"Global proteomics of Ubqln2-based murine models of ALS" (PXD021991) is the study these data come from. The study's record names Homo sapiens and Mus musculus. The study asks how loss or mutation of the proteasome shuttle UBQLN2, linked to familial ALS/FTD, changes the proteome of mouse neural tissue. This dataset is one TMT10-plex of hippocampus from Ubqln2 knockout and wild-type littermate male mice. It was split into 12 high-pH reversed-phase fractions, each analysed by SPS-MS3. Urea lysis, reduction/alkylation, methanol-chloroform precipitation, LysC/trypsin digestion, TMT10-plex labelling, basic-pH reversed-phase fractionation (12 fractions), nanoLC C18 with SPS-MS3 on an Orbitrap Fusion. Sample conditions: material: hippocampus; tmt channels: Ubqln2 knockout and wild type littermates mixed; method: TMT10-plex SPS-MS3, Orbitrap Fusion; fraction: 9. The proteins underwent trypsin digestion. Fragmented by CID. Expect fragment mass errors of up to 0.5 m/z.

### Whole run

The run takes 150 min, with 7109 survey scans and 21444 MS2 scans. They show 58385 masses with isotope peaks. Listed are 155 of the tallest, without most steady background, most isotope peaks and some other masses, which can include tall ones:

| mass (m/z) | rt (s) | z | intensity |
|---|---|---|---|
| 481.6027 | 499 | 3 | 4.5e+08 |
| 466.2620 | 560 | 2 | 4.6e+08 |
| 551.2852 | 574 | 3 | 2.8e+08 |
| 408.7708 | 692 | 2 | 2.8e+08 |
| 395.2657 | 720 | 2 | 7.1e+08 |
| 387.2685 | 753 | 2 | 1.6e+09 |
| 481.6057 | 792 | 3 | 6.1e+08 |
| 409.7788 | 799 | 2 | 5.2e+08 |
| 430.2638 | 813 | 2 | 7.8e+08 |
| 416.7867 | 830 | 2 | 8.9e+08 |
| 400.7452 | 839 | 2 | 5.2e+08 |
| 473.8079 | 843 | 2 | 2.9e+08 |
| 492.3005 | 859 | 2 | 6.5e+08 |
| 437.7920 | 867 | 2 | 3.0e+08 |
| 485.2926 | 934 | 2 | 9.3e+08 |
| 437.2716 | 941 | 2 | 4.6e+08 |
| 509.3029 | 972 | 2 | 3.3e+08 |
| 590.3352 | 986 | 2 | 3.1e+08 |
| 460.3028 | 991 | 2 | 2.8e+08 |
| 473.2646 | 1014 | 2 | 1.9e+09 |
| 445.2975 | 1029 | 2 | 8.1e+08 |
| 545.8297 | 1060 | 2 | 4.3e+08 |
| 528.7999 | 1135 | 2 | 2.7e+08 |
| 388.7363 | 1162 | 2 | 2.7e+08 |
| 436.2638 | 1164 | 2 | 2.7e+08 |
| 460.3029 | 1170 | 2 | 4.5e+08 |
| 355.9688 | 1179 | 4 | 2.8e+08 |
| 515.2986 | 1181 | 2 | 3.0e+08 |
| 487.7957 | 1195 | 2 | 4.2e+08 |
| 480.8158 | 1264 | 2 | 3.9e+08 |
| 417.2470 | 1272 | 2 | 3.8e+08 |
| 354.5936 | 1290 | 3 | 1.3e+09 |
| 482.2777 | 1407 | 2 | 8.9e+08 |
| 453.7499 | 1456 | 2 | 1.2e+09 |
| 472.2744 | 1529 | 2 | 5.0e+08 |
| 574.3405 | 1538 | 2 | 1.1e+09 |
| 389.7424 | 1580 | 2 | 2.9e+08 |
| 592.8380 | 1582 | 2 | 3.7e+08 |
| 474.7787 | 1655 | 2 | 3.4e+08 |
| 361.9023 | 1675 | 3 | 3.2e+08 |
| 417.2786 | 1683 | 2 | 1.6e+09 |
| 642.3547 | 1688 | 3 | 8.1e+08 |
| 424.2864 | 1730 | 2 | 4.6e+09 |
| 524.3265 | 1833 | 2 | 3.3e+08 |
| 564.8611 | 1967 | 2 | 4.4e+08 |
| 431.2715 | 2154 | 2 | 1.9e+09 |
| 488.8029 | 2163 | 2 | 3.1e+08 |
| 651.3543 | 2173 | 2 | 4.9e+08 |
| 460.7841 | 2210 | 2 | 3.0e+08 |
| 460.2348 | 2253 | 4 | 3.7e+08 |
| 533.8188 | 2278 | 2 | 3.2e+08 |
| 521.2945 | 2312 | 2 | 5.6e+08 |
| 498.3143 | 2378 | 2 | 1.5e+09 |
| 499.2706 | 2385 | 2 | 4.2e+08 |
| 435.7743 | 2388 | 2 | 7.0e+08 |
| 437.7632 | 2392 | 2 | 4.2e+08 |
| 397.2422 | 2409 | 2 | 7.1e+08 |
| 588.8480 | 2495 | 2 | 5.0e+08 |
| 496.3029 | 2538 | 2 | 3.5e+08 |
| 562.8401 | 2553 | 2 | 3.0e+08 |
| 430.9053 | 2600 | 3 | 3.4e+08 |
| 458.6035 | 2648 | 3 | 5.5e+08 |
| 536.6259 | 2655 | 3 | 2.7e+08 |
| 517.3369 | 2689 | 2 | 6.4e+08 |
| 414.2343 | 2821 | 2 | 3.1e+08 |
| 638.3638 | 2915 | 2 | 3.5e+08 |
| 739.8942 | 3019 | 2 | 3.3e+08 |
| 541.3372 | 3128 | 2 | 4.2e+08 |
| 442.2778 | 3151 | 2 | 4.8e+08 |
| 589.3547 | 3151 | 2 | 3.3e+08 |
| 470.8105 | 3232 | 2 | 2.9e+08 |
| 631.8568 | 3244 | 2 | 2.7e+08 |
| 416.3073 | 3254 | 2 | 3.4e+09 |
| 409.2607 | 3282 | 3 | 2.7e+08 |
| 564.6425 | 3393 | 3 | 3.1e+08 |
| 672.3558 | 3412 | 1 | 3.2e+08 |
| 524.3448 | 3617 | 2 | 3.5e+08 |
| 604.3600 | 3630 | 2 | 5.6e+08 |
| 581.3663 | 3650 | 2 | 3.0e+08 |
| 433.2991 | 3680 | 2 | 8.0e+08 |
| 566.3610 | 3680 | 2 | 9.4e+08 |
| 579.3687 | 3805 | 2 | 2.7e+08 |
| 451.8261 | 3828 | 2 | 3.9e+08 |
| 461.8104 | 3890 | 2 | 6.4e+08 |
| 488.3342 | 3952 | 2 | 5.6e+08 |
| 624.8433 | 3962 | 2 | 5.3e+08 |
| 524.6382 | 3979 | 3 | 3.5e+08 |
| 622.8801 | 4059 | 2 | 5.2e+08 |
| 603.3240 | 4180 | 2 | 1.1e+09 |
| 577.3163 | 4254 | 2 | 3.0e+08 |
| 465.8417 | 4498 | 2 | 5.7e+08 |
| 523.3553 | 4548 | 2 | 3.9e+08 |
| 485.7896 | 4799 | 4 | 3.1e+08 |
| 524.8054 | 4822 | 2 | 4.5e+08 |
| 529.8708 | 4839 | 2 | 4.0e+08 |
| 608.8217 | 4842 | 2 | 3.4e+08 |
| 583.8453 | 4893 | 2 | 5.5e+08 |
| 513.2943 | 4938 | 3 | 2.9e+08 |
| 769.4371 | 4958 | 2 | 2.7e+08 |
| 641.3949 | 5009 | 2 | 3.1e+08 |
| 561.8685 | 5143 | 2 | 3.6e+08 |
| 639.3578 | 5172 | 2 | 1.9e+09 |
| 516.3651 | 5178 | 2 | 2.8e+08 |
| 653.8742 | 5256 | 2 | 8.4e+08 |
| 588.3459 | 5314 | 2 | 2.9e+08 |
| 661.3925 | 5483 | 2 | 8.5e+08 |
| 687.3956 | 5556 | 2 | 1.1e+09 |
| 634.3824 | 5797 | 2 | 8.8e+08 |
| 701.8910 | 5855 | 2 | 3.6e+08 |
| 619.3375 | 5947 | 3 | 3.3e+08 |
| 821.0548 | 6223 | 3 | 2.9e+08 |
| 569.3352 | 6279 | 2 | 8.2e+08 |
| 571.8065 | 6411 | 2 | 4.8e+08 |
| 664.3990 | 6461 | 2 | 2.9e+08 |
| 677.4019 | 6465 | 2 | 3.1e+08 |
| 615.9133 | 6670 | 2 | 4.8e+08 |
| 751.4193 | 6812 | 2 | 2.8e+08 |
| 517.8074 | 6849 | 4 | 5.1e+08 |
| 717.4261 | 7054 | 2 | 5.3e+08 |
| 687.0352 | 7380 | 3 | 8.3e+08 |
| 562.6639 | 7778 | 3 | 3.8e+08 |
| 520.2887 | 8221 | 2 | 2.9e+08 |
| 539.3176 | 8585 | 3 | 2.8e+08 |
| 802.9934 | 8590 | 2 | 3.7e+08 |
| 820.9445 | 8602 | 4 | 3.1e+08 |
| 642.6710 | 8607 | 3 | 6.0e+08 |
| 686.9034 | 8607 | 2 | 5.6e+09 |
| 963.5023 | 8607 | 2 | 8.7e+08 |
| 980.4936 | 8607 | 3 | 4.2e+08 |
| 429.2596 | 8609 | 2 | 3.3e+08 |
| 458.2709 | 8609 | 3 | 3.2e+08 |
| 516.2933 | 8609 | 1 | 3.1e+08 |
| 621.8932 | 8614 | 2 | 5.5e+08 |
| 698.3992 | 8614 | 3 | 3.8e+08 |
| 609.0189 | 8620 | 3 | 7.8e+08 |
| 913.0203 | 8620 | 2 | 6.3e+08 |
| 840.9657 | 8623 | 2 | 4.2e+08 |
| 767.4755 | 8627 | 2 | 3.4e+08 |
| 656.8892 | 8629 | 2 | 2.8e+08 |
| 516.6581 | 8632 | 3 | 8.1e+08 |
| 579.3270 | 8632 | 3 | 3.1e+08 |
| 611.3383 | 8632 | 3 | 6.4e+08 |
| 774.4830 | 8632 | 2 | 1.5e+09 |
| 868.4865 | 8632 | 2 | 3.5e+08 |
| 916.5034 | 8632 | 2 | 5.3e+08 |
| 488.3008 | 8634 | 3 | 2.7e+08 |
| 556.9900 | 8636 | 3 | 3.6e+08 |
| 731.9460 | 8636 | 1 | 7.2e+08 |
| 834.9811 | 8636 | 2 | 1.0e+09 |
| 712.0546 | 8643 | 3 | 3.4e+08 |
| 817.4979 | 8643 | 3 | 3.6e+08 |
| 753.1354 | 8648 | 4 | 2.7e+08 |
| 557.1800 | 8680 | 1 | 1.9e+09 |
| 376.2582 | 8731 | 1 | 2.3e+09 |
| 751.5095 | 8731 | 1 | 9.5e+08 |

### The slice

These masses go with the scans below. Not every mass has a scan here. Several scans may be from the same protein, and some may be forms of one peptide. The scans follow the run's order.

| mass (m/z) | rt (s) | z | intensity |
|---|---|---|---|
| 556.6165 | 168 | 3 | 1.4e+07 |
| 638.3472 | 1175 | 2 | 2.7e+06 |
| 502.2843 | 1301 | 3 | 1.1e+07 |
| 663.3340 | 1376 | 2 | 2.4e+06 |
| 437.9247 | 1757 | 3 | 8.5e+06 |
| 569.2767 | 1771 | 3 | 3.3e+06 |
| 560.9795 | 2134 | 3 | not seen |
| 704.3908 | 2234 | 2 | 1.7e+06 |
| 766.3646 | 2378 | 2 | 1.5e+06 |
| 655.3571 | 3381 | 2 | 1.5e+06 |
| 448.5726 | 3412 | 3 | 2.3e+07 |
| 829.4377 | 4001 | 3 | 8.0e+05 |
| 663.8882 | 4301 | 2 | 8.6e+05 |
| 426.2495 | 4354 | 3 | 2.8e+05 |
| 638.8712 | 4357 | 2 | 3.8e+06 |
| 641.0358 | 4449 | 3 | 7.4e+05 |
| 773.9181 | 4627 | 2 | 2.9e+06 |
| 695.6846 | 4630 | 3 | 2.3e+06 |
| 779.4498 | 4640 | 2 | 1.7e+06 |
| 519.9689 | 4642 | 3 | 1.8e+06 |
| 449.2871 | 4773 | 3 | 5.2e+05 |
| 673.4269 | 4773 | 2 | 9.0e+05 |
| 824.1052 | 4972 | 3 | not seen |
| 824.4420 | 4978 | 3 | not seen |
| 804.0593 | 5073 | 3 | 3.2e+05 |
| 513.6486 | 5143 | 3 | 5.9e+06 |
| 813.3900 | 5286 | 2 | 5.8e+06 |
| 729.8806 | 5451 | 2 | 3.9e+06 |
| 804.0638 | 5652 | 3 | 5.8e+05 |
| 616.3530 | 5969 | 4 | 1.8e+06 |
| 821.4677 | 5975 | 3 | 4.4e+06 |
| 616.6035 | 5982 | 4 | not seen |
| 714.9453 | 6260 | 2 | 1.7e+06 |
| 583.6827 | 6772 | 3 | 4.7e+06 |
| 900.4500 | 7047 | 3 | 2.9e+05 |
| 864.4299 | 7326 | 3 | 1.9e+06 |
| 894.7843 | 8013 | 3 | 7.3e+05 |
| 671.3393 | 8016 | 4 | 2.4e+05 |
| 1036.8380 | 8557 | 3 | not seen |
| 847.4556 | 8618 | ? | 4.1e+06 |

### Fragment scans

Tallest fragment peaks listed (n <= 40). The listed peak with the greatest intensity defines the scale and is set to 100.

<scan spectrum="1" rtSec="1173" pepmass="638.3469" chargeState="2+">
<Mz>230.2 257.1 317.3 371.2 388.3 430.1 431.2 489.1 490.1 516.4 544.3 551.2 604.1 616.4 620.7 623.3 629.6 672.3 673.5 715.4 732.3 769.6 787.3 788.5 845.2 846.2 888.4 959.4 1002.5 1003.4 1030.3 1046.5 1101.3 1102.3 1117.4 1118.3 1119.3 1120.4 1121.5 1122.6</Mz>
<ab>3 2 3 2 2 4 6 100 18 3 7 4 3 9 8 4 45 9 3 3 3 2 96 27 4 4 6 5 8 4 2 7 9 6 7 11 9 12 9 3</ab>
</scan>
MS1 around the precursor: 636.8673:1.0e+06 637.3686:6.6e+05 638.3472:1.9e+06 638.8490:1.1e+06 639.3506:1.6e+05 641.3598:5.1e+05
Peaks accounted for: 388.3 [y3 +NVR] | 489.1 [y4 +T] | 604.1 [y5 +D] | 732.3 [y6 +Q] | 845.2 [y7 +L] | 959.4 [y8 +N] | 317.3 [b1 +(+229.16)-S] | 431.2 [b2 +N] | 544.3 [b3 +L] | 672.3 [b4 +Q] | 787.3 [b5 +D] | 888.4 [b6 +T] | 1002.5 [b7 +N] | 1101.3 [b8 +V] | 257.1 [y2-NH3] | 371.2 [y3-NH3] | 715.4 [y6-NH3] | 516.4 [a3] | 629.6 [prec-H2O^2] | 490.1 [y4 iso1] | 673.5 [b4 iso1] | 1003.4 [b7 iso1] | 1102.3 [b8 iso1]
First choice: (+229.16)-SNLQDTNVR
Posterior probability: 0.99

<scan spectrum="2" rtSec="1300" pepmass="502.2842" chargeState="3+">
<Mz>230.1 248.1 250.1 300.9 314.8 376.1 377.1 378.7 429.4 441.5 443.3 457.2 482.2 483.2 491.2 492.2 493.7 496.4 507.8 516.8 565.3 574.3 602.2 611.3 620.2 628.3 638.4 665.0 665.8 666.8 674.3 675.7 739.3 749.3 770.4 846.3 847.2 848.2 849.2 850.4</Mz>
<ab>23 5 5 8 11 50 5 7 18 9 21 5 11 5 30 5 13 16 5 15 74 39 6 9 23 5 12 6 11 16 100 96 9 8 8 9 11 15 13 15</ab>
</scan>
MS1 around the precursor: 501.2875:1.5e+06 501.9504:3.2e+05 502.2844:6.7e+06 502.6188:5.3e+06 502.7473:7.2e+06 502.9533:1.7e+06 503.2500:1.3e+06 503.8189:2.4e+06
Peaks accounted for: 376.1 [y1 +K(+229.16)] | 491.2 [y2 +D] | 620.2 [y3 +E] | 749.3 [y4 +E] | 250.1 [b2^2 +(+229.16)-LR] | 628.3 [b3 +E] | 314.8 [b3^2] | 378.7 [b4^2 +Q] | 443.3 [b5^2 +E] | 507.8 [b6^2 +E] | 565.3 [b7^2 +D] | 602.2 [y3-H2O] | 482.2 [b2-NH3] | 611.3 [b3-NH3] | 496.4 [prec-H2O^3] | 377.1 [y1 iso1] | 492.2 [y2 iso1]
First choice: (+229.16)-LREQEEDK(+229.16)
Posterior probability: 0.95

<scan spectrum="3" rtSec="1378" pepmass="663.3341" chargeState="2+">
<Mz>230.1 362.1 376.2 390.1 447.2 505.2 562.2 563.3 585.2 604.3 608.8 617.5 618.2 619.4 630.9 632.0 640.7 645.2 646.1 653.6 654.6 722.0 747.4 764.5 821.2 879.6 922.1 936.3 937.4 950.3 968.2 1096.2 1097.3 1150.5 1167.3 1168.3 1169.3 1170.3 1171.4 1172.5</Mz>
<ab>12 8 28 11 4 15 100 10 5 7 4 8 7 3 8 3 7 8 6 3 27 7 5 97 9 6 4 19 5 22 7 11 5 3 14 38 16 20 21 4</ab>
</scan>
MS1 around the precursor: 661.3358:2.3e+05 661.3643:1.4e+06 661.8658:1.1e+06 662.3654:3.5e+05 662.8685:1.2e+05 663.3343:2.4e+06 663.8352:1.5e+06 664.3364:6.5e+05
Peaks accounted for: 376.2 [y1 +K(+229.16)] | 505.2 [y2 +E] | 604.3 [y3 +V] | 764.5 [y4 +C(+57.02)] | 936.3 [y6 +GD] | 390.1 [b1 +(+229.16)-C(+57.02)] | 447.2 [b2 +G] | 562.2 [b3 +D] | 821.2 [b5 +C(+57.02)V] | 950.3 [b6 +E] | 747.4 [y4-NH3] | 362.1 [a1] | 563.3 [b3 iso1] | 937.4 [y6 iso1]
First choice: (+229.16)-C(+57.02)GDC(+57.02)VEK(+229.16)
Posterior probability: 0.99

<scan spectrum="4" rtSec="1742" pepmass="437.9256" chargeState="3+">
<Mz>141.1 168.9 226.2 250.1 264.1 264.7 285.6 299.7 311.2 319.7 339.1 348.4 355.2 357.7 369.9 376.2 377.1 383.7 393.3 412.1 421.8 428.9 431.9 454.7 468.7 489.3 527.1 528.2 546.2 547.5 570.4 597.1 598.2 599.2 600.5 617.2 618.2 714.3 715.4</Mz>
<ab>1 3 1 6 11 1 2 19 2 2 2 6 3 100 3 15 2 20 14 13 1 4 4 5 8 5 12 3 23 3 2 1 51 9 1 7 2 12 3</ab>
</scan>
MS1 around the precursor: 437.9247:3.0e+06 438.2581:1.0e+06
Peaks accounted for: 376.2 [y1 +K(+229.16)] | 489.3 [y2 +L] | 546.2 [y3 +G] | 617.2 [y4 +A] | 714.3 [y5 +P] | 357.7 [y5^2] | 393.3 [y6^2 +A] | 527.1 [b2 +(+229.16)-C(+57.02)H] | 264.1 [b2^2] | 598.2 [b3 +A] | 299.7 [b3^2] | 383.7 [b5^2 +PA] | 412.1 [b6^2 +G] | 468.7 [b7^2 +L] | 339.1 [b4-H2O^2] | 377.1 [y1 iso1] | 599.2 [b3 iso1] | 618.2 [y4 iso1] | 715.4 [y5 iso1]
First choice: (+229.16)-C(+57.02)HAPAGLK(+229.16)
Posterior probability: 0.99

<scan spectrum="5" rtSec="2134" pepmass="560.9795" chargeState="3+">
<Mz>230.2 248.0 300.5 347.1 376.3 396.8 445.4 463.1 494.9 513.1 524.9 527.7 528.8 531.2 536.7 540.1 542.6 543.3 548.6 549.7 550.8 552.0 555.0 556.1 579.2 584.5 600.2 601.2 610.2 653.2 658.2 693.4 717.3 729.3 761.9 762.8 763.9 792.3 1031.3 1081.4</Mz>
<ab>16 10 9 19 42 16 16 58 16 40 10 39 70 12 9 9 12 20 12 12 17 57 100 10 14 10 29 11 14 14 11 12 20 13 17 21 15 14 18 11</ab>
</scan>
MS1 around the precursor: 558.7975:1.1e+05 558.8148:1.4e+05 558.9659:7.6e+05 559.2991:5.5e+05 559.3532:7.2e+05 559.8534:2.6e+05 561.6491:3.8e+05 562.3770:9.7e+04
Peaks accounted for: 376.3 [y1 +K(+229.16)] | 463.1 [y2 +S] | 600.2 [y3 +H] | 300.5 [y3^2] | 729.3 [y4 +E] | 445.4 [y5^2 +C(+57.02)] | 494.9 [y6^2 +V] | 552.0 [y7^2 +N] | 658.2 [y9^2 +LV] | 579.2 [b3 +(+229.16)-HLV] | 693.4 [b4 +N] | 347.1 [b4^2] | 792.3 [b5 +V] | 396.8 [b5^2] | 1081.4 [b7 +C(+57.02)E] | 610.2 [b8^2 +H] | 653.2 [b9^2 +S] | 555.0 [prec-H2O^3]
First choice: (+229.16)-HLVNVC(+57.02)EHSK(+229.16)
Posterior probability: 0.99

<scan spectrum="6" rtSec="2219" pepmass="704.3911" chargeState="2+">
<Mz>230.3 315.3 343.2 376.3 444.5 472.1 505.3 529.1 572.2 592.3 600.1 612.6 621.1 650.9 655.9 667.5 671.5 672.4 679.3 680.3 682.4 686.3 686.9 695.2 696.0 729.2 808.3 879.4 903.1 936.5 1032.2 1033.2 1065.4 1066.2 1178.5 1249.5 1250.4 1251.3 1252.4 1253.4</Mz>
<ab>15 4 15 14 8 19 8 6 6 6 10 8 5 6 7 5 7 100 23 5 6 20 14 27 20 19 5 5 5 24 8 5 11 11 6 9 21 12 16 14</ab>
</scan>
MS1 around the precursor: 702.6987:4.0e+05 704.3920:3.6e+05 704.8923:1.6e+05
Peaks accounted for: 376.3 [y1 +K(+229.16)] | 505.3 [y2 +E] | 592.3 [y3 +S] | 679.3 [y4 +S] | 808.3 [y5 +E] | 879.4 [y6 +A] | 936.5 [y7 +G] | 1065.4 [y8 +E] | 343.2 [b1 +(+229.16)-L] | 472.1 [b2 +E] | 529.1 [b3 +G] | 600.1 [b4 +A] | 729.2 [b5 +E] | 1032.2 [b8 +SSE] | 315.3 [a1] | 572.2 [a4] | 695.2 [prec-H2O^2] | 680.3 [y4 iso1] | 1033.2 [b8 iso1]
First choice: (+229.16)-LEGAESSEK(+229.16)
Posterior probability: 0.99

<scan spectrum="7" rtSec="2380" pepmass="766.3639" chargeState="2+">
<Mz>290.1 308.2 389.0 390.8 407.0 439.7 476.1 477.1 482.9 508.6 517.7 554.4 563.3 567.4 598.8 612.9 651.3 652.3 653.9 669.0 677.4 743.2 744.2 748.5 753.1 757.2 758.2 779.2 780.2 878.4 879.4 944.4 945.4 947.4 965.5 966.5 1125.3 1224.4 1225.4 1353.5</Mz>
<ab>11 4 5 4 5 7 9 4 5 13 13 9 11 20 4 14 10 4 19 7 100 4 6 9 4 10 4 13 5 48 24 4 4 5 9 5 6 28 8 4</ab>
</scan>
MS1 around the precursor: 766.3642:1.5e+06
Peaks accounted for: 308.2 [y2 +EC(+57.02)] | 407.0 [y3 +V] | 653.9 [y5 +SC(+57.02)] | 753.1 [y6 +V] | 651.3 [b4] | 779.2 [b5 +Q] | 878.4 [b6 +V] | 439.7 [b6^2] | 965.5 [b7 +S] | 1125.3 [b8 +C(+57.02)] | 563.3 [b8^2] | 1224.4 [b9 +V] | 612.9 [b9^2] | 1353.5 [b10 +E] | 677.4 [b10^2] | 290.1 [y2-H2O] | 389.0 [y3-H2O] | 947.4 [b7-H2O] | 757.2 [prec-H2O^2] | 652.3 [b4 iso1] | 780.2 [b5 iso1] | 879.4 [b6 iso1] | 966.5 [b7 iso1] | 1225.4 [b9 iso1]
First choice: (+229.16)-HGNIQVSC(+57.02)VEC(+57.02)
Posterior probability: 0.99

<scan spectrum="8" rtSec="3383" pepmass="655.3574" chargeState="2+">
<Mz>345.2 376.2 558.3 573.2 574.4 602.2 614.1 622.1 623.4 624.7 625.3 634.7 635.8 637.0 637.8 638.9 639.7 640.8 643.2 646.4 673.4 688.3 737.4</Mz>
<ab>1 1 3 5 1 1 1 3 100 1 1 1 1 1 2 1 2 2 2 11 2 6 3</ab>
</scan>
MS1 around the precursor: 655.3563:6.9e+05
Peaks accounted for: 622.1 [y3 +VM(+15.99)K(+229.16)] | 737.4 [y4 +D] | 573.2 [b3 +(+229.16)-DLD] | 688.3 [b4 +D] | 646.4 [prec-H2O^2] | 574.4 [b3 iso1]
First choice: (+229.16)-DLDDVM(+15.99)K(+229.16)
Posterior probability: 0.90

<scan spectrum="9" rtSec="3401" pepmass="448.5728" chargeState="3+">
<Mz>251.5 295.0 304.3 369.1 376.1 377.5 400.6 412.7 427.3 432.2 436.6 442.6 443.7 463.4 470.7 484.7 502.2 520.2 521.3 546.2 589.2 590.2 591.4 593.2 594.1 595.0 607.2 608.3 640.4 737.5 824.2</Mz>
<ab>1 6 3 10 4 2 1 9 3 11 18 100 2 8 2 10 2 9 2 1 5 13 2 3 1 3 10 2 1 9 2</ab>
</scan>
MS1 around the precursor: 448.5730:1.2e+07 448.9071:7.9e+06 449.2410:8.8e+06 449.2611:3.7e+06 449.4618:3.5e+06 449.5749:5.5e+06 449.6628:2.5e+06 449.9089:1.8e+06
Peaks accounted for: 376.1 [y1 +K(+229.16)] | 463.4 [y2 +S] | 520.2 [y3 +G] | 607.2 [y4 +S] | 304.3 [y4^2] | 590.2 [b3 +(+229.16)-DNM] | 412.7 [b5^2 +FS] | 484.7 [b7^2 +GS] | 589.2 [y4-H2O] | 295.0 [y4-H2O^2] | 432.2 [b6-H2O^2] | 737.5 [b4 or y5-NH3] | 442.6 [prec-H2O^3] | 521.3 [y3 iso1] | 591.4 [b3 iso1] | 608.3 [y4 iso1]
First choice: (+229.16)-DNMFSGSK(+229.16)
Posterior probability: 0.99

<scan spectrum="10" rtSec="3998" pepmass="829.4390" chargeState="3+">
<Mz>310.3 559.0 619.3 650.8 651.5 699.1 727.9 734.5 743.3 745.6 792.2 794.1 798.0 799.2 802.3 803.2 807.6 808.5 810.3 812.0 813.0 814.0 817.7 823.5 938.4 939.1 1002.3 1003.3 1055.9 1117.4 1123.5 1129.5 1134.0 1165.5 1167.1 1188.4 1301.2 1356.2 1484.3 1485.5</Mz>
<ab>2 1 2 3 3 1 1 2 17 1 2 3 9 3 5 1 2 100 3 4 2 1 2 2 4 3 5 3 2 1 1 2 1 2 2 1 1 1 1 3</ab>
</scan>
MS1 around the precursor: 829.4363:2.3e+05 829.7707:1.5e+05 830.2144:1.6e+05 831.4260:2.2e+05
Peaks accounted for: 310.3 [y3^2 +SK(+229.16)R] | 650.8 [y10^2] | 743.3 [y12^2 +PS] | 1055.9 [y19^2] | 792.2 [b6]
First choice: (+229.16)-M(+15.99)GPSSSPIPSPSPSPTDSK(+229.16)R
Posterior probability: 0.90

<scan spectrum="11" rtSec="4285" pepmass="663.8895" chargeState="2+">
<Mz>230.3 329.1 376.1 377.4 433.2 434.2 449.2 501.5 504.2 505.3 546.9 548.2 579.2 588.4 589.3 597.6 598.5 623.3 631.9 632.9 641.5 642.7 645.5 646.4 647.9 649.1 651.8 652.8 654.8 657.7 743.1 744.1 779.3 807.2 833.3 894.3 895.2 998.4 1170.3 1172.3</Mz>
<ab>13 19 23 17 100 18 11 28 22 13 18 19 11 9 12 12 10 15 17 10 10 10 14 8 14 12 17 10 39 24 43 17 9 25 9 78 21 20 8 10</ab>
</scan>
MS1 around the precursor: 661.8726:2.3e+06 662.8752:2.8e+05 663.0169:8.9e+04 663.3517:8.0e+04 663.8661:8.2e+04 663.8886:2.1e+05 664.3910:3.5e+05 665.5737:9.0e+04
Peaks accounted for: 376.1 [y1 +K(+229.16)] | 433.2 [y2 +G] | 548.2 [y3 +N(+0.98)] | 998.4 [y7] | 329.1 [b1 +(+229.16)-V] | 579.2 [b3 +SY] | 779.3 [b5 +SL] | 894.3 [b6 +N(+0.98)] | 654.8 [prec-H2O^2] | 434.2 [y2 iso1] | 895.2 [b6 iso1]
First choice: (+229.16)-VSYSLN(+0.98)GK(+229.16)
Posterior probability: 0.95

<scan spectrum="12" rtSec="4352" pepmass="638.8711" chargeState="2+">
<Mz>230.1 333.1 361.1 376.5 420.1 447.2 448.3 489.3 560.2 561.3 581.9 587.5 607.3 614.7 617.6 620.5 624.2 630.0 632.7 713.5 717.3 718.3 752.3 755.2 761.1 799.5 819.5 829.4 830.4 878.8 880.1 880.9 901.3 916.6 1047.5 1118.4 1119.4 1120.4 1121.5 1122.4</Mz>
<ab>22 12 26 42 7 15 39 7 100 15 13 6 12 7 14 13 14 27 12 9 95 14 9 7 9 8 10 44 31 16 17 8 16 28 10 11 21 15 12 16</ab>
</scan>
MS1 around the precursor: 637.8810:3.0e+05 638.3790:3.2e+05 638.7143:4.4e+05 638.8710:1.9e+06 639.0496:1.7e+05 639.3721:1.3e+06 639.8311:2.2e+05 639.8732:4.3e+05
Peaks accounted for: 376.5 [y1 +K(+229.16)] | 447.2 [y2 +A] | 560.2 [y3 +L] | 829.4 [y6 +PGD] | 916.6 [y7 +S] | 361.1 [b1 +(+229.16)-M] | 448.3 [b2 +S] | 717.3 [b5 +PGD] | 901.3 [b7 +LA] | 333.1 [a1] | 420.1 [a2] | 630.0 [prec-H2O^2] | 561.3 [y3 iso1] | 718.3 [b5 iso1]
First choice: (+229.16)-MSPGDLAK(+229.16)
Posterior probability: 0.95

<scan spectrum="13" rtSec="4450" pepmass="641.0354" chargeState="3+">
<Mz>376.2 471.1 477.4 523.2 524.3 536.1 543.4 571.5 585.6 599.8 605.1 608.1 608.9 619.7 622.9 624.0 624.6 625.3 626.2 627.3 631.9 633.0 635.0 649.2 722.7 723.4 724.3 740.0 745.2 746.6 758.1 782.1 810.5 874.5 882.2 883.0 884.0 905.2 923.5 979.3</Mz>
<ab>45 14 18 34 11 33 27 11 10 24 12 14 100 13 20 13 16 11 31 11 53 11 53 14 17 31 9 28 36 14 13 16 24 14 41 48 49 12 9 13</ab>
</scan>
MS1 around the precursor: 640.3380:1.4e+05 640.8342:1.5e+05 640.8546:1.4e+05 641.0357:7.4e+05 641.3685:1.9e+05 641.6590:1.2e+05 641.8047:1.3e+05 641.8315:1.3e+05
Peaks accounted for: 376.2 [y1 +K(+229.16)] | 477.4 [y2 +T] | 723.4 [y4 +VF] | 923.5 [y6 +SI] | 782.1 [y12^2] | 543.4 [b8^2] | 599.8 [b9^2 +I] | 649.2 [b10^2 +V] | 722.7 [b11^2 +F] | 635.0 [prec-H2O^3] | 724.3 [y4 iso1]
First choice: (+229.16)-EGNRPTNSIVFTK(+229.16)
Posterior probability: 0.99

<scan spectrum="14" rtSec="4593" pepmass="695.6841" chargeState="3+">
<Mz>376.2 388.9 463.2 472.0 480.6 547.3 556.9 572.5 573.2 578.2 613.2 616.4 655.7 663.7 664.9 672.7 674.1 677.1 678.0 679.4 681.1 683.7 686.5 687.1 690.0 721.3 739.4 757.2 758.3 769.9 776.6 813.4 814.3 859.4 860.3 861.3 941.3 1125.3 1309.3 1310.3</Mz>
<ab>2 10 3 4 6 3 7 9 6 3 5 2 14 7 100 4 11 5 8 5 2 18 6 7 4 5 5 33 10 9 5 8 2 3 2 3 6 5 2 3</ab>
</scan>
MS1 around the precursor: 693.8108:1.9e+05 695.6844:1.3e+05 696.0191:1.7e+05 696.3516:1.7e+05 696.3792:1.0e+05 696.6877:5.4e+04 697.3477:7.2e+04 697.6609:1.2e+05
Peaks accounted for: 376.2 [y1 +K(+229.16)] | 463.2 [y2 +S] | 578.2 [y3 +D] | 679.4 [y4 +T] | 388.9 [y5^2 +P] | 480.6 [y7^2 +PS] | 572.5 [y9^2 +PS] | 616.4 [y10^2 +S] | 664.9 [y11^2 +P] | 721.3 [y12^2 +I] | 769.9 [y13^2 +P] | 813.4 [y14^2 +S] | 757.2 [b8] | 941.3 [b10 +PS] | 1125.3 [b12 +PS] | 1309.3 [b14 +PS] | 655.7 [b14^2 or y11-H2O^2] | 758.3 [b8 iso1]
First choice: MGPSSSPIPSPSPSPTDSK(+229.16)
Posterior probability: 0.99

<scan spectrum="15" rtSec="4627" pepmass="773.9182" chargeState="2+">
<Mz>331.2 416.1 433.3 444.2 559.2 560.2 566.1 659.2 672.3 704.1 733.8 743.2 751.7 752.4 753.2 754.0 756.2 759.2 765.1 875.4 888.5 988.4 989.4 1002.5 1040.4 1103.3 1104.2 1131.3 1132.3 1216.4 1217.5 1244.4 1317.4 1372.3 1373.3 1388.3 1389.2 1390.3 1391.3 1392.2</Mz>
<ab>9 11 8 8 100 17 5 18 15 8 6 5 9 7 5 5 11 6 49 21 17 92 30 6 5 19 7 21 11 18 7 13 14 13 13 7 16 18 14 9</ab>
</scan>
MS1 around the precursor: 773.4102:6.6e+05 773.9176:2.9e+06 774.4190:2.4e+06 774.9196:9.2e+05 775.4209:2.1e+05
Peaks accounted for: 659.2 [y5] | 875.4 [y7 +SE] | 988.4 [y8 +I] | 1103.3 [y9 +D] | 1216.4 [y10 +L] | 331.2 [b1 +(+229.16)-T] | 444.2 [b2 +L] | 559.2 [b3 +D] | 672.3 [b4 +I] | 759.2 [b5 +S] | 888.5 [b6 +E] | 1002.5 [b7 +N] | 1131.3 [b8 +E] | 1244.4 [b9 +I] | 1372.3 [b10 +Q] | 416.1 [y3 or a2] | 765.1 [prec-H2O^2] | 560.2 [b3 iso1] | 989.4 [y8 iso1] | 1104.2 [y9 iso1] | 1132.3 [b8 iso1] | 1217.5 [y10 iso1] | 1373.3 [b10 iso1]
First choice: (+229.16)-TLDISENEIQR
Posterior probability: 0.99

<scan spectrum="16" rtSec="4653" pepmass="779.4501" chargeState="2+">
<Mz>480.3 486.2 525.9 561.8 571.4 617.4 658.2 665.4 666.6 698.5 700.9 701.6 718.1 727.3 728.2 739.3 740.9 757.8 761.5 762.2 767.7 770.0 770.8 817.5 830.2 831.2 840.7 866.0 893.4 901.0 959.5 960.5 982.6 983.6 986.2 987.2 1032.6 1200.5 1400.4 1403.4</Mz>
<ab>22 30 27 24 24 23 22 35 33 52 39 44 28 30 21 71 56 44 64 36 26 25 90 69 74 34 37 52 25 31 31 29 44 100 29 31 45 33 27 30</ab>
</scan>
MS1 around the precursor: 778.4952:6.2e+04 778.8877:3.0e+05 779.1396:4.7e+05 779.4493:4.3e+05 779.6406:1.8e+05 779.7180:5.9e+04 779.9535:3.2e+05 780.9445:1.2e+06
Peaks accounted for: 718.1 [y6] | 959.5 [y8 +QL] | 480.3 [y8^2] | 1200.5 [y10 +QL] | 486.2 [b2 +(+229.16)-QQ] | 727.3 [b4 +LQ] | 571.4 [a3]
First choice: (+229.16)-QQLQLSLQNTR
Posterior probability: 0.99

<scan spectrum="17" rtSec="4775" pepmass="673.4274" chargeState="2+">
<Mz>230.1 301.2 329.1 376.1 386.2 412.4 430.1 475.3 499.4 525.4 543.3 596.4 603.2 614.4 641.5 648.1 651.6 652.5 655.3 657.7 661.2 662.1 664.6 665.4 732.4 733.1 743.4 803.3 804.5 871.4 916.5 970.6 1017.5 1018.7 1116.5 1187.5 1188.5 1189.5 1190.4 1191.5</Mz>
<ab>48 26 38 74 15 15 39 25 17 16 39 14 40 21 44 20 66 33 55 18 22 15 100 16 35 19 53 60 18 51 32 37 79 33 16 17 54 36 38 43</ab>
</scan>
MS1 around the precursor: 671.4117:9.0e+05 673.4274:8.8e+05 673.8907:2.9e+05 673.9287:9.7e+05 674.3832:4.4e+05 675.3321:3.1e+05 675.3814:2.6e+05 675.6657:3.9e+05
Peaks accounted for: 376.1 [y1 +K(+229.16)] | 475.3 [y2 +V] | 603.2 [y3 +Q] | 732.4 [y4 +E] | 803.3 [y5 +A] | 916.5 [y6 +I] | 1017.5 [y7 +T] | 329.1 [b1 +(+229.16)-V] | 430.1 [b2 +T] | 543.3 [b3 +I] | 614.4 [b4 +A] | 743.4 [b5 +E] | 871.4 [b6 +Q] | 970.6 [b7 +V] | 525.4 [b3-H2O] | 596.4 [b4-H2O] | 301.2 [a1] | 664.6 [prec-H2O^2] | 804.5 [y5 iso1] | 1018.7 [y7 iso1]
First choice: (+229.16)-VTIAEQVK(+229.16)
Posterior probability: 0.99

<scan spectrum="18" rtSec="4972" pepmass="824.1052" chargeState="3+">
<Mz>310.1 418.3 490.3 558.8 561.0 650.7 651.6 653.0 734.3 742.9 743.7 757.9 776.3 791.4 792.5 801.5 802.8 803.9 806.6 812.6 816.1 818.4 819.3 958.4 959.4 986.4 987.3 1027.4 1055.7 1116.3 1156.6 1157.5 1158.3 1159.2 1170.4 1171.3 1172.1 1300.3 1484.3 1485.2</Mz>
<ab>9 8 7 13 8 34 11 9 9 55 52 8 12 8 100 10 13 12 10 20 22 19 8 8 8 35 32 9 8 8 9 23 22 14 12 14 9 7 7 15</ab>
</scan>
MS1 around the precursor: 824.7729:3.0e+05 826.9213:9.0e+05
Compared with scan 10, this peptide measures about 16.00 Da lighter. The peaks in common include scan 10's y3^2, y10^2, y12^2 and y19^2. Shifted by that mass: scan 10's b6 to 776.3.
Peaks accounted for: 310.1 [y3^2 +SK(+229.16)R] | 734.3 [y4 +D] | 1116.3 [y8] | 558.8 [y8^2] | 650.7 [y10^2 +PS] | 742.9 [y12^2 +PS] | 1027.4 [y18^2] | 1055.7 [y19^2 +G] | 776.3 [b6] | 986.4 [b8 +PI] | 1170.4 [b10 +PS] | 958.4 [a8]
First choice: (+229.16)-MGPSSSPIPSPSPSPTDSK(+229.16)R
Posterior probability: 0.90

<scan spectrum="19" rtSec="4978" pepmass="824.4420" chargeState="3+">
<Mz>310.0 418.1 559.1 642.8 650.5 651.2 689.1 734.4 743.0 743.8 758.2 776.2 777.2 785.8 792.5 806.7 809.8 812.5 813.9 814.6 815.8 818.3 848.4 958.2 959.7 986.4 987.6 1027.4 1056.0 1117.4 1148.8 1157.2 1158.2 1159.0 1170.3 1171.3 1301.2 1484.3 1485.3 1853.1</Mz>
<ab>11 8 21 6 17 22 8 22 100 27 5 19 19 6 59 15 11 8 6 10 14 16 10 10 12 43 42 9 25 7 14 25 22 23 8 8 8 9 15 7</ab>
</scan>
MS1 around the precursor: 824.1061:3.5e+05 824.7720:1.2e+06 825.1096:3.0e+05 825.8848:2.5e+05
Peaks accounted for: 310.0 [y3^2 +SK(+229.16)R] | 734.4 [y4 +D] | 559.1 [y8^2] | 651.2 [y10^2 +PS] | 743.0 [y12^2 +PS] | 848.4 [y14^2 +PI] | 1027.4 [y18^2] | 1056.0 [y19^2 +G] | 418.1 [b2 +(+229.16)-MG] | 689.1 [b5 +PSS] | 776.2 [b6 +S] | 986.4 [b8 +PI] | 1170.3 [b10 +PS] | 1148.8 [b19^2] | 758.2 [b6-H2O] | 809.8 [b15-H2O^2 or b15-NH3^2]
First choice: (+229.16)-MGPSSSPIPSPSPSPTDSK(+229.16)R selected as M+1
Posterior probability: 0.99

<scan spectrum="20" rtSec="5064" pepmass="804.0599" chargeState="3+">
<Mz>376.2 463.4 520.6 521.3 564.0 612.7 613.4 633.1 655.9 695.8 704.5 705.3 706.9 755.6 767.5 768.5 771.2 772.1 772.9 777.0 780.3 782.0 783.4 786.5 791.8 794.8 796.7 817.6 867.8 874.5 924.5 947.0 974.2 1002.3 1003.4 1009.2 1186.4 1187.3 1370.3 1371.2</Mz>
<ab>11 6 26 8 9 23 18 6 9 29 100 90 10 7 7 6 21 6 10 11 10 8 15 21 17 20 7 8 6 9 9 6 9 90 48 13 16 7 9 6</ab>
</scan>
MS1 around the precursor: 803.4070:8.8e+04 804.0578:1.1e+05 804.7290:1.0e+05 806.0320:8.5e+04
Peaks accounted for: 376.2 [y1 +K(+229.16)] | 520.6 [y7^2] | 612.7 [y9^2 +PS] | 704.5 [y11^2 +PS] | 1002.3 [b8] | 1186.4 [b10 +PS] | 1370.3 [b12 +PS] | 655.9 [y11-H3PO4^2] | 695.8 [y11-H2O^2] | 633.1 [b11-H2O^2] | 867.8 [b16-H3PO4^2] | 564.0 [y9-H3PO4^2 or y8^2] | 974.2 [b17^2 or a8] | 771.2 [prec-H3PO4^3] | 1003.4 [b8 iso1] | 1187.3 [b10 iso1] | 1371.2 [b12 iso1]
First choice: (+229.16)-M(+15.99)GPSSSPIPSPSPS(+79.97)PTDSK(+229.16)
Posterior probability: 0.70
Other possibilities: (+229.16)-M(+15.99)GPSSSPIPSPS(+79.97)PSPTDSK(+229.16) 0.05; none of these 0.25
The doubt is over which residue is modified.

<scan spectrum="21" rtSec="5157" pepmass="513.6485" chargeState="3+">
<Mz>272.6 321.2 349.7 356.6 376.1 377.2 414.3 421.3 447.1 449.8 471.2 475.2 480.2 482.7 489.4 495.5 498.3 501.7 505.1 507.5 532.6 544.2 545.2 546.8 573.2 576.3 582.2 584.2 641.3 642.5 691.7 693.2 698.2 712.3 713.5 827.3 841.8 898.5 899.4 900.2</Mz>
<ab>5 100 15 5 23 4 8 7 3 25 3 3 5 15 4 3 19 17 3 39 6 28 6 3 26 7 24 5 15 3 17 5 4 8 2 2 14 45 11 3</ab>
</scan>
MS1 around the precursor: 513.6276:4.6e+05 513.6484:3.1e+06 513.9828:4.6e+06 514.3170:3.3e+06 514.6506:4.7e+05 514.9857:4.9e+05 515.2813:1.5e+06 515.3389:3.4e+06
Peaks accounted for: 376.1 [y1 +K(+229.16)] | 447.1 [y2 +A] | 544.2 [y3 +P] | 272.6 [y3^2] | 641.3 [y4 +P] | 321.2 [y4^2] | 698.2 [y5 +G] | 349.7 [y5^2] | 827.3 [y6 +E] | 414.3 [y6^2] | 471.2 [b2 +(+229.16)-IQ] | 584.2 [b3 +L] | 712.3 [b4 +Q] | 421.3 [b5^2 +E] | 898.5 [b6 +G] | 449.8 [b6^2] | 498.3 [b7^2 +P] | 546.8 [b8^2 +P] | 582.2 [b9^2 +A] | 573.2 [b9-H2O^2] | 507.5 [prec-H2O^3] | 377.2 [y1 iso1] | 545.2 [y3 iso1] | 713.5 [b4 iso1] | 899.4 [b6 iso1]
First choice: (+229.16)-IQLQEGPPAK(+229.16)
Posterior probability: 0.99

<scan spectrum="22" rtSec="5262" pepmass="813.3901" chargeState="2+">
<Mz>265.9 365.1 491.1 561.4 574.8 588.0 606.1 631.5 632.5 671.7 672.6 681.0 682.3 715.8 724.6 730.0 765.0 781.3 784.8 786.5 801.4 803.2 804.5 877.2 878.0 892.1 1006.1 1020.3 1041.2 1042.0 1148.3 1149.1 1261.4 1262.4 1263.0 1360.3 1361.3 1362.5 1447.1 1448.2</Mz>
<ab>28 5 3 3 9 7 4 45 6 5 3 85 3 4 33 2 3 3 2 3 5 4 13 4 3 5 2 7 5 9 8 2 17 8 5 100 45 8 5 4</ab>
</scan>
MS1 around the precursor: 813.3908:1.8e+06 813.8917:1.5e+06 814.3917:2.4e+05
Peaks accounted for: 265.9 [y2 +SC(+57.02)] | 365.1 [y3 +V] | 606.1 [y5 +QL] | 561.4 [b3 +(+229.16)-MTV] | 1020.3 [b7] | 1148.3 [b8 +Q] | 1261.4 [b9 +L] | 1360.3 [b10 +V] | 588.0 [y5-H2O] | 1149.1 [b8 iso1] | 1262.4 [b9 iso1] | 1361.3 [b10 iso1]
First choice: (+229.16)-MTVNESEQLVSC(+57.02)
Posterior probability: 0.99

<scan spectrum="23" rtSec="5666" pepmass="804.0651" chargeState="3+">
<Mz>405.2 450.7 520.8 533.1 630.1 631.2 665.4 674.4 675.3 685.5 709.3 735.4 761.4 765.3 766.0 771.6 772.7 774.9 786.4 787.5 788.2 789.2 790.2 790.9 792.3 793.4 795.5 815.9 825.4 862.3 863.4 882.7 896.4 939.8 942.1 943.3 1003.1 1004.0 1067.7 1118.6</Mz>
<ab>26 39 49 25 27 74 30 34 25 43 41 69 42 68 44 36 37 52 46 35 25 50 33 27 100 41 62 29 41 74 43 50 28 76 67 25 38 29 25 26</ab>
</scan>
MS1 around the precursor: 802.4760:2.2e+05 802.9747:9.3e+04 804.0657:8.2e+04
Peaks accounted for: 405.2 [y3 +ETR] | 533.1 [y4 +Q] | 761.4 [y6 +DI] | 862.3 [y7 +T] | 450.7 [b6^2] | 631.2 [b10^2] | 674.4 [b11^2 +S] | 774.9 [b13^2 +SL] | 882.7 [b15^2 +TD] | 1003.1 [b17^2 +IQ] | 1067.7 [b18^2 +E] | 815.9 [b14-H2O^2] | 863.4 [y7 iso1]
First choice: (+229.16)-SLHGEFSASDSSLTDIQETR selected as M+1
Posterior probability: 0.85
Other possibilities: none of these 0.15

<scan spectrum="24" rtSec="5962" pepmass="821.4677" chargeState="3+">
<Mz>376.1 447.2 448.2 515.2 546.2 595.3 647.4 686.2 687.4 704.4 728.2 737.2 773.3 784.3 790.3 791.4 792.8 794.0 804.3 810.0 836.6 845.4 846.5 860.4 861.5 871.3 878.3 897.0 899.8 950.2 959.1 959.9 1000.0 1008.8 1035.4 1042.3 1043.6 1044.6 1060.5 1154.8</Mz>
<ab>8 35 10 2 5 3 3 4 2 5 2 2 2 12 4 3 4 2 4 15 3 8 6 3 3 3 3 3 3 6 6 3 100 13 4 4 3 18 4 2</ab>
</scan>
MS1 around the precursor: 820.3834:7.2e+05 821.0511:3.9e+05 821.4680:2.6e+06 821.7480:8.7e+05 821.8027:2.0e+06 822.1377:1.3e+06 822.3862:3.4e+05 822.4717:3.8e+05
Peaks accounted for: 376.1 [y1 +K(+229.16)] | 447.2 [y2 +A] | 704.4 [y5 +GTV] | 878.3 [y7 +SS] | 515.2 [b3 +(+229.16)-SVV] | 845.4 [b6 +QTT] | 959.1 [b18^2] | 1008.8 [b19^2 +V] | 1060.5 [y9-H2O] | 1000.0 [b19-H2O^2] | 784.3 [b14-H2O^2 or b14-NH3^2] | 448.2 [y2 iso1]
First choice: (+229.16)-SVVQTTPVAGSQSLSSGTVAK(+229.16)
Posterior probability: 0.99

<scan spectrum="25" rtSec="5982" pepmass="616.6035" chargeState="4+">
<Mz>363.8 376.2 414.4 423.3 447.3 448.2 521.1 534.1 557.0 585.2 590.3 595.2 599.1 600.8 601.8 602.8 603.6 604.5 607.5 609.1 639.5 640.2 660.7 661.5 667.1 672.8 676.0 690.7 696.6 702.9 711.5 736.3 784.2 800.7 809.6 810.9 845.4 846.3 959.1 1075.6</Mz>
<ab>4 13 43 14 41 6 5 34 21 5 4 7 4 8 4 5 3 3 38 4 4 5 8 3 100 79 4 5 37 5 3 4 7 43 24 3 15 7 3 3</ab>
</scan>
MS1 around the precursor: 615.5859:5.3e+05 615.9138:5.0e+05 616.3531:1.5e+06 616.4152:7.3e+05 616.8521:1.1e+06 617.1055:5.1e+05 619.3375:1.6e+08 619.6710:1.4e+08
Peaks accounted for: 376.2 [y1 +K(+229.16)] | 447.3 [y2 +A] | 676.0 [y12^2] | 711.5 [y13^2 +A] | 809.6 [y15^2 +PV] | 845.4 [b6] | 423.3 [b6^2] | 557.0 [b9^2 +PVA] | 959.1 [b18^2] | 448.2 [y2 iso1] | 846.3 [b6 iso1]
First choice: (+229.16)-SVVQTTPVAGSQSLSSGTVAK(+229.16) selected as M+1
Posterior probability: 0.90

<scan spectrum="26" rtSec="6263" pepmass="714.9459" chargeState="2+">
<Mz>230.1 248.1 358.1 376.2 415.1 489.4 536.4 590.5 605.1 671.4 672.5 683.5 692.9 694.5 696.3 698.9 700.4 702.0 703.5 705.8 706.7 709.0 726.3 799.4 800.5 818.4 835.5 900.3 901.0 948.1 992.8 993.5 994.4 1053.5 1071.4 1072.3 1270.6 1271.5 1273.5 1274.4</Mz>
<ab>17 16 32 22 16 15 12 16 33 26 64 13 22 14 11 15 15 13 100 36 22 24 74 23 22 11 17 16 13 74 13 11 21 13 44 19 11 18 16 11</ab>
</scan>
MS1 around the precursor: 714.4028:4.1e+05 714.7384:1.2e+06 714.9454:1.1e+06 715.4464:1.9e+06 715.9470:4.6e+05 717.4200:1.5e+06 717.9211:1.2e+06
Peaks accounted for: 376.2 [y1 +K(+229.16)] | 489.4 [y2 +L] | 590.5 [y3 +T] | 703.5 [y4 +L] | 818.4 [y5 +D] | 1071.4 [y8 +GPV] | 536.4 [y8^2] | 358.1 [b1 +(+229.16)-Q] | 415.1 [b2 +G] | 726.3 [b5 +PVD] | 1053.5 [b8 +LTL] | 705.8 [prec-H2O^2] | 1072.3 [y8 iso1]
First choice: (+229.16)-QGPVDLTLK(+229.16)
Posterior probability: 0.99

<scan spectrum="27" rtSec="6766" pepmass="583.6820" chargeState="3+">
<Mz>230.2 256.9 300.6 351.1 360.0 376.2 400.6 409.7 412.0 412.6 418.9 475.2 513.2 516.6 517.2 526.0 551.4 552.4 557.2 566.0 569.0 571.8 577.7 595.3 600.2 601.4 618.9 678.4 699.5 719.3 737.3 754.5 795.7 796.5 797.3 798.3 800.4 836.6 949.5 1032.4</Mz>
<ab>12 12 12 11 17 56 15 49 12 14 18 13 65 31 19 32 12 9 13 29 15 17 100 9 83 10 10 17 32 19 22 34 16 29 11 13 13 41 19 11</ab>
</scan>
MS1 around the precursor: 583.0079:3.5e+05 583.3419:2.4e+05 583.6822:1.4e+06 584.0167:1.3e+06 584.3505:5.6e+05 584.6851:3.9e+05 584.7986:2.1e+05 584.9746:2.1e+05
Peaks accounted for: 376.2 [y1 +K(+229.16)] | 513.2 [y2 +H] | 600.2 [y3 +S] | 300.6 [y3^2] | 699.5 [y4 +V] | 800.4 [y5 +T] | 557.2 [y8^2 +TVL] | 737.3 [b5] | 836.6 [b6 +V] | 418.9 [b6^2] | 949.5 [b7 +L] | 475.2 [b7^2] | 526.0 [b8^2 +T] | 618.9 [b10^2 +VS] | 719.3 [b5-H2O] | 409.7 [b6-H2O^2] | 678.4 [b11-H2O^2] | 577.7 [prec-H2O^3] | 601.4 [y3 iso1]
First choice: (+229.16)-SAFTTVLTVSHK(+229.16)
Posterior probability: 0.99

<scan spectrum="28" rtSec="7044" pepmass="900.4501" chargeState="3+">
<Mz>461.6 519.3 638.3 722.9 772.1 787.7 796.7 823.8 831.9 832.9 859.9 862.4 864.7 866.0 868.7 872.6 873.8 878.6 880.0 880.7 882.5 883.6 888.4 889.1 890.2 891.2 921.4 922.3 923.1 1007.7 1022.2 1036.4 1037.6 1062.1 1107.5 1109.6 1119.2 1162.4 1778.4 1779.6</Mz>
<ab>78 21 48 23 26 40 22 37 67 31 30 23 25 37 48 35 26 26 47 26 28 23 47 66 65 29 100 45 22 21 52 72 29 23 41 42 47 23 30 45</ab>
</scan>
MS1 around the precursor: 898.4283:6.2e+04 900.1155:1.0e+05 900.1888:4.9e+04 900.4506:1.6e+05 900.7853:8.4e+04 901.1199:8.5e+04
Peaks accounted for: 638.3 [y3 +DM(+15.99)K(+229.16)] | 921.4 [y6 +PSV] | 1036.4 [y7 +D] | 1107.5 [y8 +A] | 796.7 [b12^2] | 831.9 [b13^2 +A] | 1162.4 [b19^2] | 722.9 [b11-H2O^2] | 1022.2 [b17-H2O^2] | 922.3 [y6 iso1] | 1037.6 [y7 iso1]
First choice: (+229.16)-EELNGSFLNQTEADPSVDM(+15.99)K(+229.16) selected as M+1
Posterior probability: 0.90

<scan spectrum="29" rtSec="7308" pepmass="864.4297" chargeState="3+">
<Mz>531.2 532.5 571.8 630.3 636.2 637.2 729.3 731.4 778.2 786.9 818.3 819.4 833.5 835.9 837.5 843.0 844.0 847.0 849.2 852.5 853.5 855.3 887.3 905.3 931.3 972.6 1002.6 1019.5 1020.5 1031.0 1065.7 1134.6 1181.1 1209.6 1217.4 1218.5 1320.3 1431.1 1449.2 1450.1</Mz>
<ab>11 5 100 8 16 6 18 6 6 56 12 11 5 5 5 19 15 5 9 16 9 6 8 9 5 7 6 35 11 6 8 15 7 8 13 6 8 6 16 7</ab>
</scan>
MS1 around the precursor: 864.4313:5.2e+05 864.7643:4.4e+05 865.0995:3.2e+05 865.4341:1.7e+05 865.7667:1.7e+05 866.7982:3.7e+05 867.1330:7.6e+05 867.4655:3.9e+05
Peaks accounted for: 531.2 [y5] | 630.3 [y6 +V] | 731.4 [y7 +T] | 818.3 [y8 +S] | 1019.5 [y10 +NS] | 1134.6 [y11 +D] | 571.8 [b7^2] | 636.2 [b8^2 +E] | 729.3 [b10^2 +GE] | 786.9 [b11^2 +D] | 1031.0 [b16^2] | 972.6 [b15-H2O^2] | 905.3 [y9 or y17^2] | 1020.5 [y10 iso1]
First choice: (+229.16)-RWPLMNDEGEDNSSTVSIVGR
Posterior probability: 0.90

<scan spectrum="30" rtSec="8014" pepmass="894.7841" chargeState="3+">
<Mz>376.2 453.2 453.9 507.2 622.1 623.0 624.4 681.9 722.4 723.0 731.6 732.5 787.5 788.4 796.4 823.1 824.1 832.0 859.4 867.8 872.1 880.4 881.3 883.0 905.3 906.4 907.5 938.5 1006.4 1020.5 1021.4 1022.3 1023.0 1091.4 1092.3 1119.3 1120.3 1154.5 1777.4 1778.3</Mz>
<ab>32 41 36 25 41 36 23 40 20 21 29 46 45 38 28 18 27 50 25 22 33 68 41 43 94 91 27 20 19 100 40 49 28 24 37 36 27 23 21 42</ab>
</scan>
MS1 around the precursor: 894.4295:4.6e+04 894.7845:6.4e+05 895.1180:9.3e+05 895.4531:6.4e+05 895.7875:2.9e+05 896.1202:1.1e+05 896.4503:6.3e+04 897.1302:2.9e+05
Peaks accounted for: 376.2 [y1 +K(+229.16)] | 507.2 [y2 +M] | 622.1 [y3 +D] | 905.3 [y6 +PSV] | 453.2 [y6^2] | 1020.5 [y7 +D] | 1091.4 [y8 +A] | 859.4 [b6] | 1006.4 [b7 +F] | 1119.3 [b8 +L] | 731.6 [b11^2 +NQT] | 796.4 [b12^2 +E] | 832.0 [b13^2 +A] | 723.0 [b11-H2O^2] | 787.5 [b12-H2O^2] | 823.1 [b13-H2O^2] | 880.4 [b14-H2O^2] | 1021.4 [y7 iso1] | 1120.3 [b8 iso1]
First choice: (+229.16)-EELNGSFLNQTEADPSVDMK(+229.16)
Posterior probability: 0.90

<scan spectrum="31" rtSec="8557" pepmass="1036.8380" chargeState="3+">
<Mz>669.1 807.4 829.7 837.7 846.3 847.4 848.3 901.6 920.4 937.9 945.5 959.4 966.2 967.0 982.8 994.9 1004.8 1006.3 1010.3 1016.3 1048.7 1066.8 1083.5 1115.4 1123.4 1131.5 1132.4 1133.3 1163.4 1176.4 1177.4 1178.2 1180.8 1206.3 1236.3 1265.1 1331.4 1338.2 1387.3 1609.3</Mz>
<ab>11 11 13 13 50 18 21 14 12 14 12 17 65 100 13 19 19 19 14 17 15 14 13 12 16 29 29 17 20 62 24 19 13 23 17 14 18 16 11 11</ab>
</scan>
Peaks accounted for: 846.3 [y8] | 945.5 [y9 +V] | 966.2 [y17^2] | 1163.4 [y20^2 +HQE] | 1176.4 [b7] | 807.4 [b11^2] | 1131.5 [b16^2] | 1265.1 [b19^2 +PLG] | 901.6 [b5-H2O] | 847.4 [y8 iso1] | 1177.4 [b7 iso1]
First choice: (+229.16)-YYLIHQEPPENFQC(+57.02)NVPLGMESGR selected as M+1
Posterior probability: 0.90

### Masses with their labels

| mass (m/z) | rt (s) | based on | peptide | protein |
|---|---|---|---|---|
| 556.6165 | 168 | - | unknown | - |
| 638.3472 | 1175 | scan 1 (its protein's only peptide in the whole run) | (+229.16)-SNLQDTNVR | Epb41l4b (rests on one peptide) |
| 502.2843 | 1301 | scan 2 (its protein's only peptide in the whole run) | (+229.16)-LREQEEDK(+229.16) | Bmerb1 (rests on one peptide) |
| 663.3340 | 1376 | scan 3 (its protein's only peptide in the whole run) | (+229.16)-C(+57.02)GDC(+57.02)VEK(+229.16) | Churc1 (rests on one peptide) |
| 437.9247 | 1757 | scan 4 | (+229.16)-C(+57.02)HAPAGLK(+229.16) | Lrrc4b |
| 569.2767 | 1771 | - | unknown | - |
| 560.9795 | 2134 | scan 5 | (+229.16)-HLVNVC(+57.02)EHSK(+229.16) | Ophn1 |
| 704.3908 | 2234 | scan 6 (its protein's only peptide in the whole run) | (+229.16)-LEGAESSEK(+229.16) | Cacna1c (rests on one peptide) |
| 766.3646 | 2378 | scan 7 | (+229.16)-HGNIQVSC(+57.02)VEC(+57.02) | Dmxl2 |
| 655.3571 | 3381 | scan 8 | (+229.16)-DLDDVM(+15.99)K(+229.16) | Lrrc4b |
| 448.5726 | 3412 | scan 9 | (+229.16)-DNMFSGSK(+229.16) | Gpi |
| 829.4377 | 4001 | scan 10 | (+229.16)-M(+15.99)GPSSSPIPSPSPSPTDSK(+229.16)R | Prkcg |
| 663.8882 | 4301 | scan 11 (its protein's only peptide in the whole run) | (+229.16)-VSYSLN(+0.98)GK(+229.16) | Nrp2 (rests on one peptide) |
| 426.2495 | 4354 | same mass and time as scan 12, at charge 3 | (+229.16)-MSPGDLAK(+229.16) | Lrsam1 |
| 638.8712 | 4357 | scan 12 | (+229.16)-MSPGDLAK(+229.16) | Lrsam1 |
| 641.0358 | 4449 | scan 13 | (+229.16)-EGNRPTNSIVFTK(+229.16) | Gpi |
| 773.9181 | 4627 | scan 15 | (+229.16)-TLDISENEIQR | Lrsam1 |
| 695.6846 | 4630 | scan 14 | MGPSSSPIPSPSPSPTDSK(+229.16) | Prkcg |
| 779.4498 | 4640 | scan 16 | (+229.16)-QQLQLSLQNTR | Ophn1 |
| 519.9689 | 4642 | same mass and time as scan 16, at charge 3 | (+229.16)-QQLQLSLQNTR | Ophn1 |
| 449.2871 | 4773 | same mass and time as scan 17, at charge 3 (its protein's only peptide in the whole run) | (+229.16)-VTIAEQVK(+229.16) | Drp2 (rests on one peptide) |
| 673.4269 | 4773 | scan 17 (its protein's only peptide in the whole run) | (+229.16)-VTIAEQVK(+229.16) | Drp2 (rests on one peptide) |
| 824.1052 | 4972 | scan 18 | (+229.16)-MGPSSSPIPSPSPSPTDSK(+229.16)R | Prkcg |
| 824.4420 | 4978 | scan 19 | (+229.16)-MGPSSSPIPSPSPSPTDSK(+229.16)R selected as M+1 | Prkcg |
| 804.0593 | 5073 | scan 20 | (+229.16)-M(+15.99)GPSSSPIPSPSPS(+79.97)PTDSK(+229.16) (uncertain) | Prkcg, if the peptide is right |
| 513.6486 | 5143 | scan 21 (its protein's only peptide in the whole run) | (+229.16)-IQLQEGPPAK(+229.16) | Osbpl6 (rests on one peptide) |
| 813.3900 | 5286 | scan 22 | (+229.16)-MTVNESEQLVSC(+57.02) | Wdr1 |
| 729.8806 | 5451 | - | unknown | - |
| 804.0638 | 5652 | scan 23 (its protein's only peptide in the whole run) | (+229.16)-SLHGEFSASDSSLTDIQETR selected as M+1 | Sipa1l1 (rests on one peptide) |
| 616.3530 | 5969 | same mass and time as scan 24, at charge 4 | (+229.16)-SVVQTTPVAGSQSLSSGTVAK(+229.16) | Srrm2 |
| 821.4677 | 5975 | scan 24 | (+229.16)-SVVQTTPVAGSQSLSSGTVAK(+229.16) | Srrm2 |
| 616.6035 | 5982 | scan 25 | (+229.16)-SVVQTTPVAGSQSLSSGTVAK(+229.16) selected as M+1 | Srrm2 |
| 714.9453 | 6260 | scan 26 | (+229.16)-QGPVDLTLK(+229.16) | Ophn1 |
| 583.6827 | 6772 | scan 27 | (+229.16)-SAFTTVLTVSHK(+229.16) | Dmxl2 |
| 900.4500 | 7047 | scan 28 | (+229.16)-EELNGSFLNQTEADPSVDM(+15.99)K(+229.16) selected as M+1 | Srrm2 |
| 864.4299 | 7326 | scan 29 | (+229.16)-RWPLMNDEGEDNSSTVSIVGR | Dmxl2 |
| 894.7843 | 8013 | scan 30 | (+229.16)-EELNGSFLNQTEADPSVDMK(+229.16) | Srrm2 |
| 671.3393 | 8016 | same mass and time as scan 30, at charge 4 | (+229.16)-EELNGSFLNQTEADPSVDMK(+229.16) | Srrm2 |
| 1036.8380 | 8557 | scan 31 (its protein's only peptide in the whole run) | (+229.16)-YYLIHQEPPENFQC(+57.02)NVPLGMESGR selected as M+1 | Nrp2 (rests on one peptide) |
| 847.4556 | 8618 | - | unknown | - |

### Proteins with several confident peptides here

- Scans 4 and 8: 2 peptides of Leucine-rich repeat-containing protein 4B (Lrrc4b, P0C192). These scans cover residues 342-349 and 565-571 of its 709 residues.
- Scans 5, 16 and 26: 3 peptides of Oligophrenin-1 (Ophn1, Q99J31). These scans cover residues 226-236, 311-319 and 506-515 of its 802 residues.
- Scans 7, 27 and 29: 3 peptides of DmX-like protein 2 (Dmxl2, Q8BPN8). These scans cover residues 55-65, 631-642 and 1051-1071 of its 3032 residues.
- Scans 9 and 13: 2 peptides of Glucose-6-phosphate isomerase (Gpi, P06745). These scans cover residues 82-89 and 469-481 of its 558 residues.
- Scans 10, 14, 18 and 19: 2 peptides of Protein kinase C gamma type (Prkcg, P63318). These scans cover residues 317-336 of its 697 residues. Scan 20 may belong here too.
- Scans 11 and 31: 2 peptides of Neuropilin-2 (Nrp2, O35375). These scans cover residues 264-287 and 526-533 of its 931 residues.
- Scans 12 and 15: 2 peptides of E3 ubiquitin-protein ligase LRSAM1 (Lrsam1, Q80ZI6). These scans cover residues 154-164 and 603-610 of its 727 residues.
- Scans 24, 25, 28 and 30: 2 peptides of Serine/arginine repetitive matrix protein 2 (Srrm2, Q8BTI8). These scans cover residues 1310-1329 and 2416-2436 of its 2703 residues.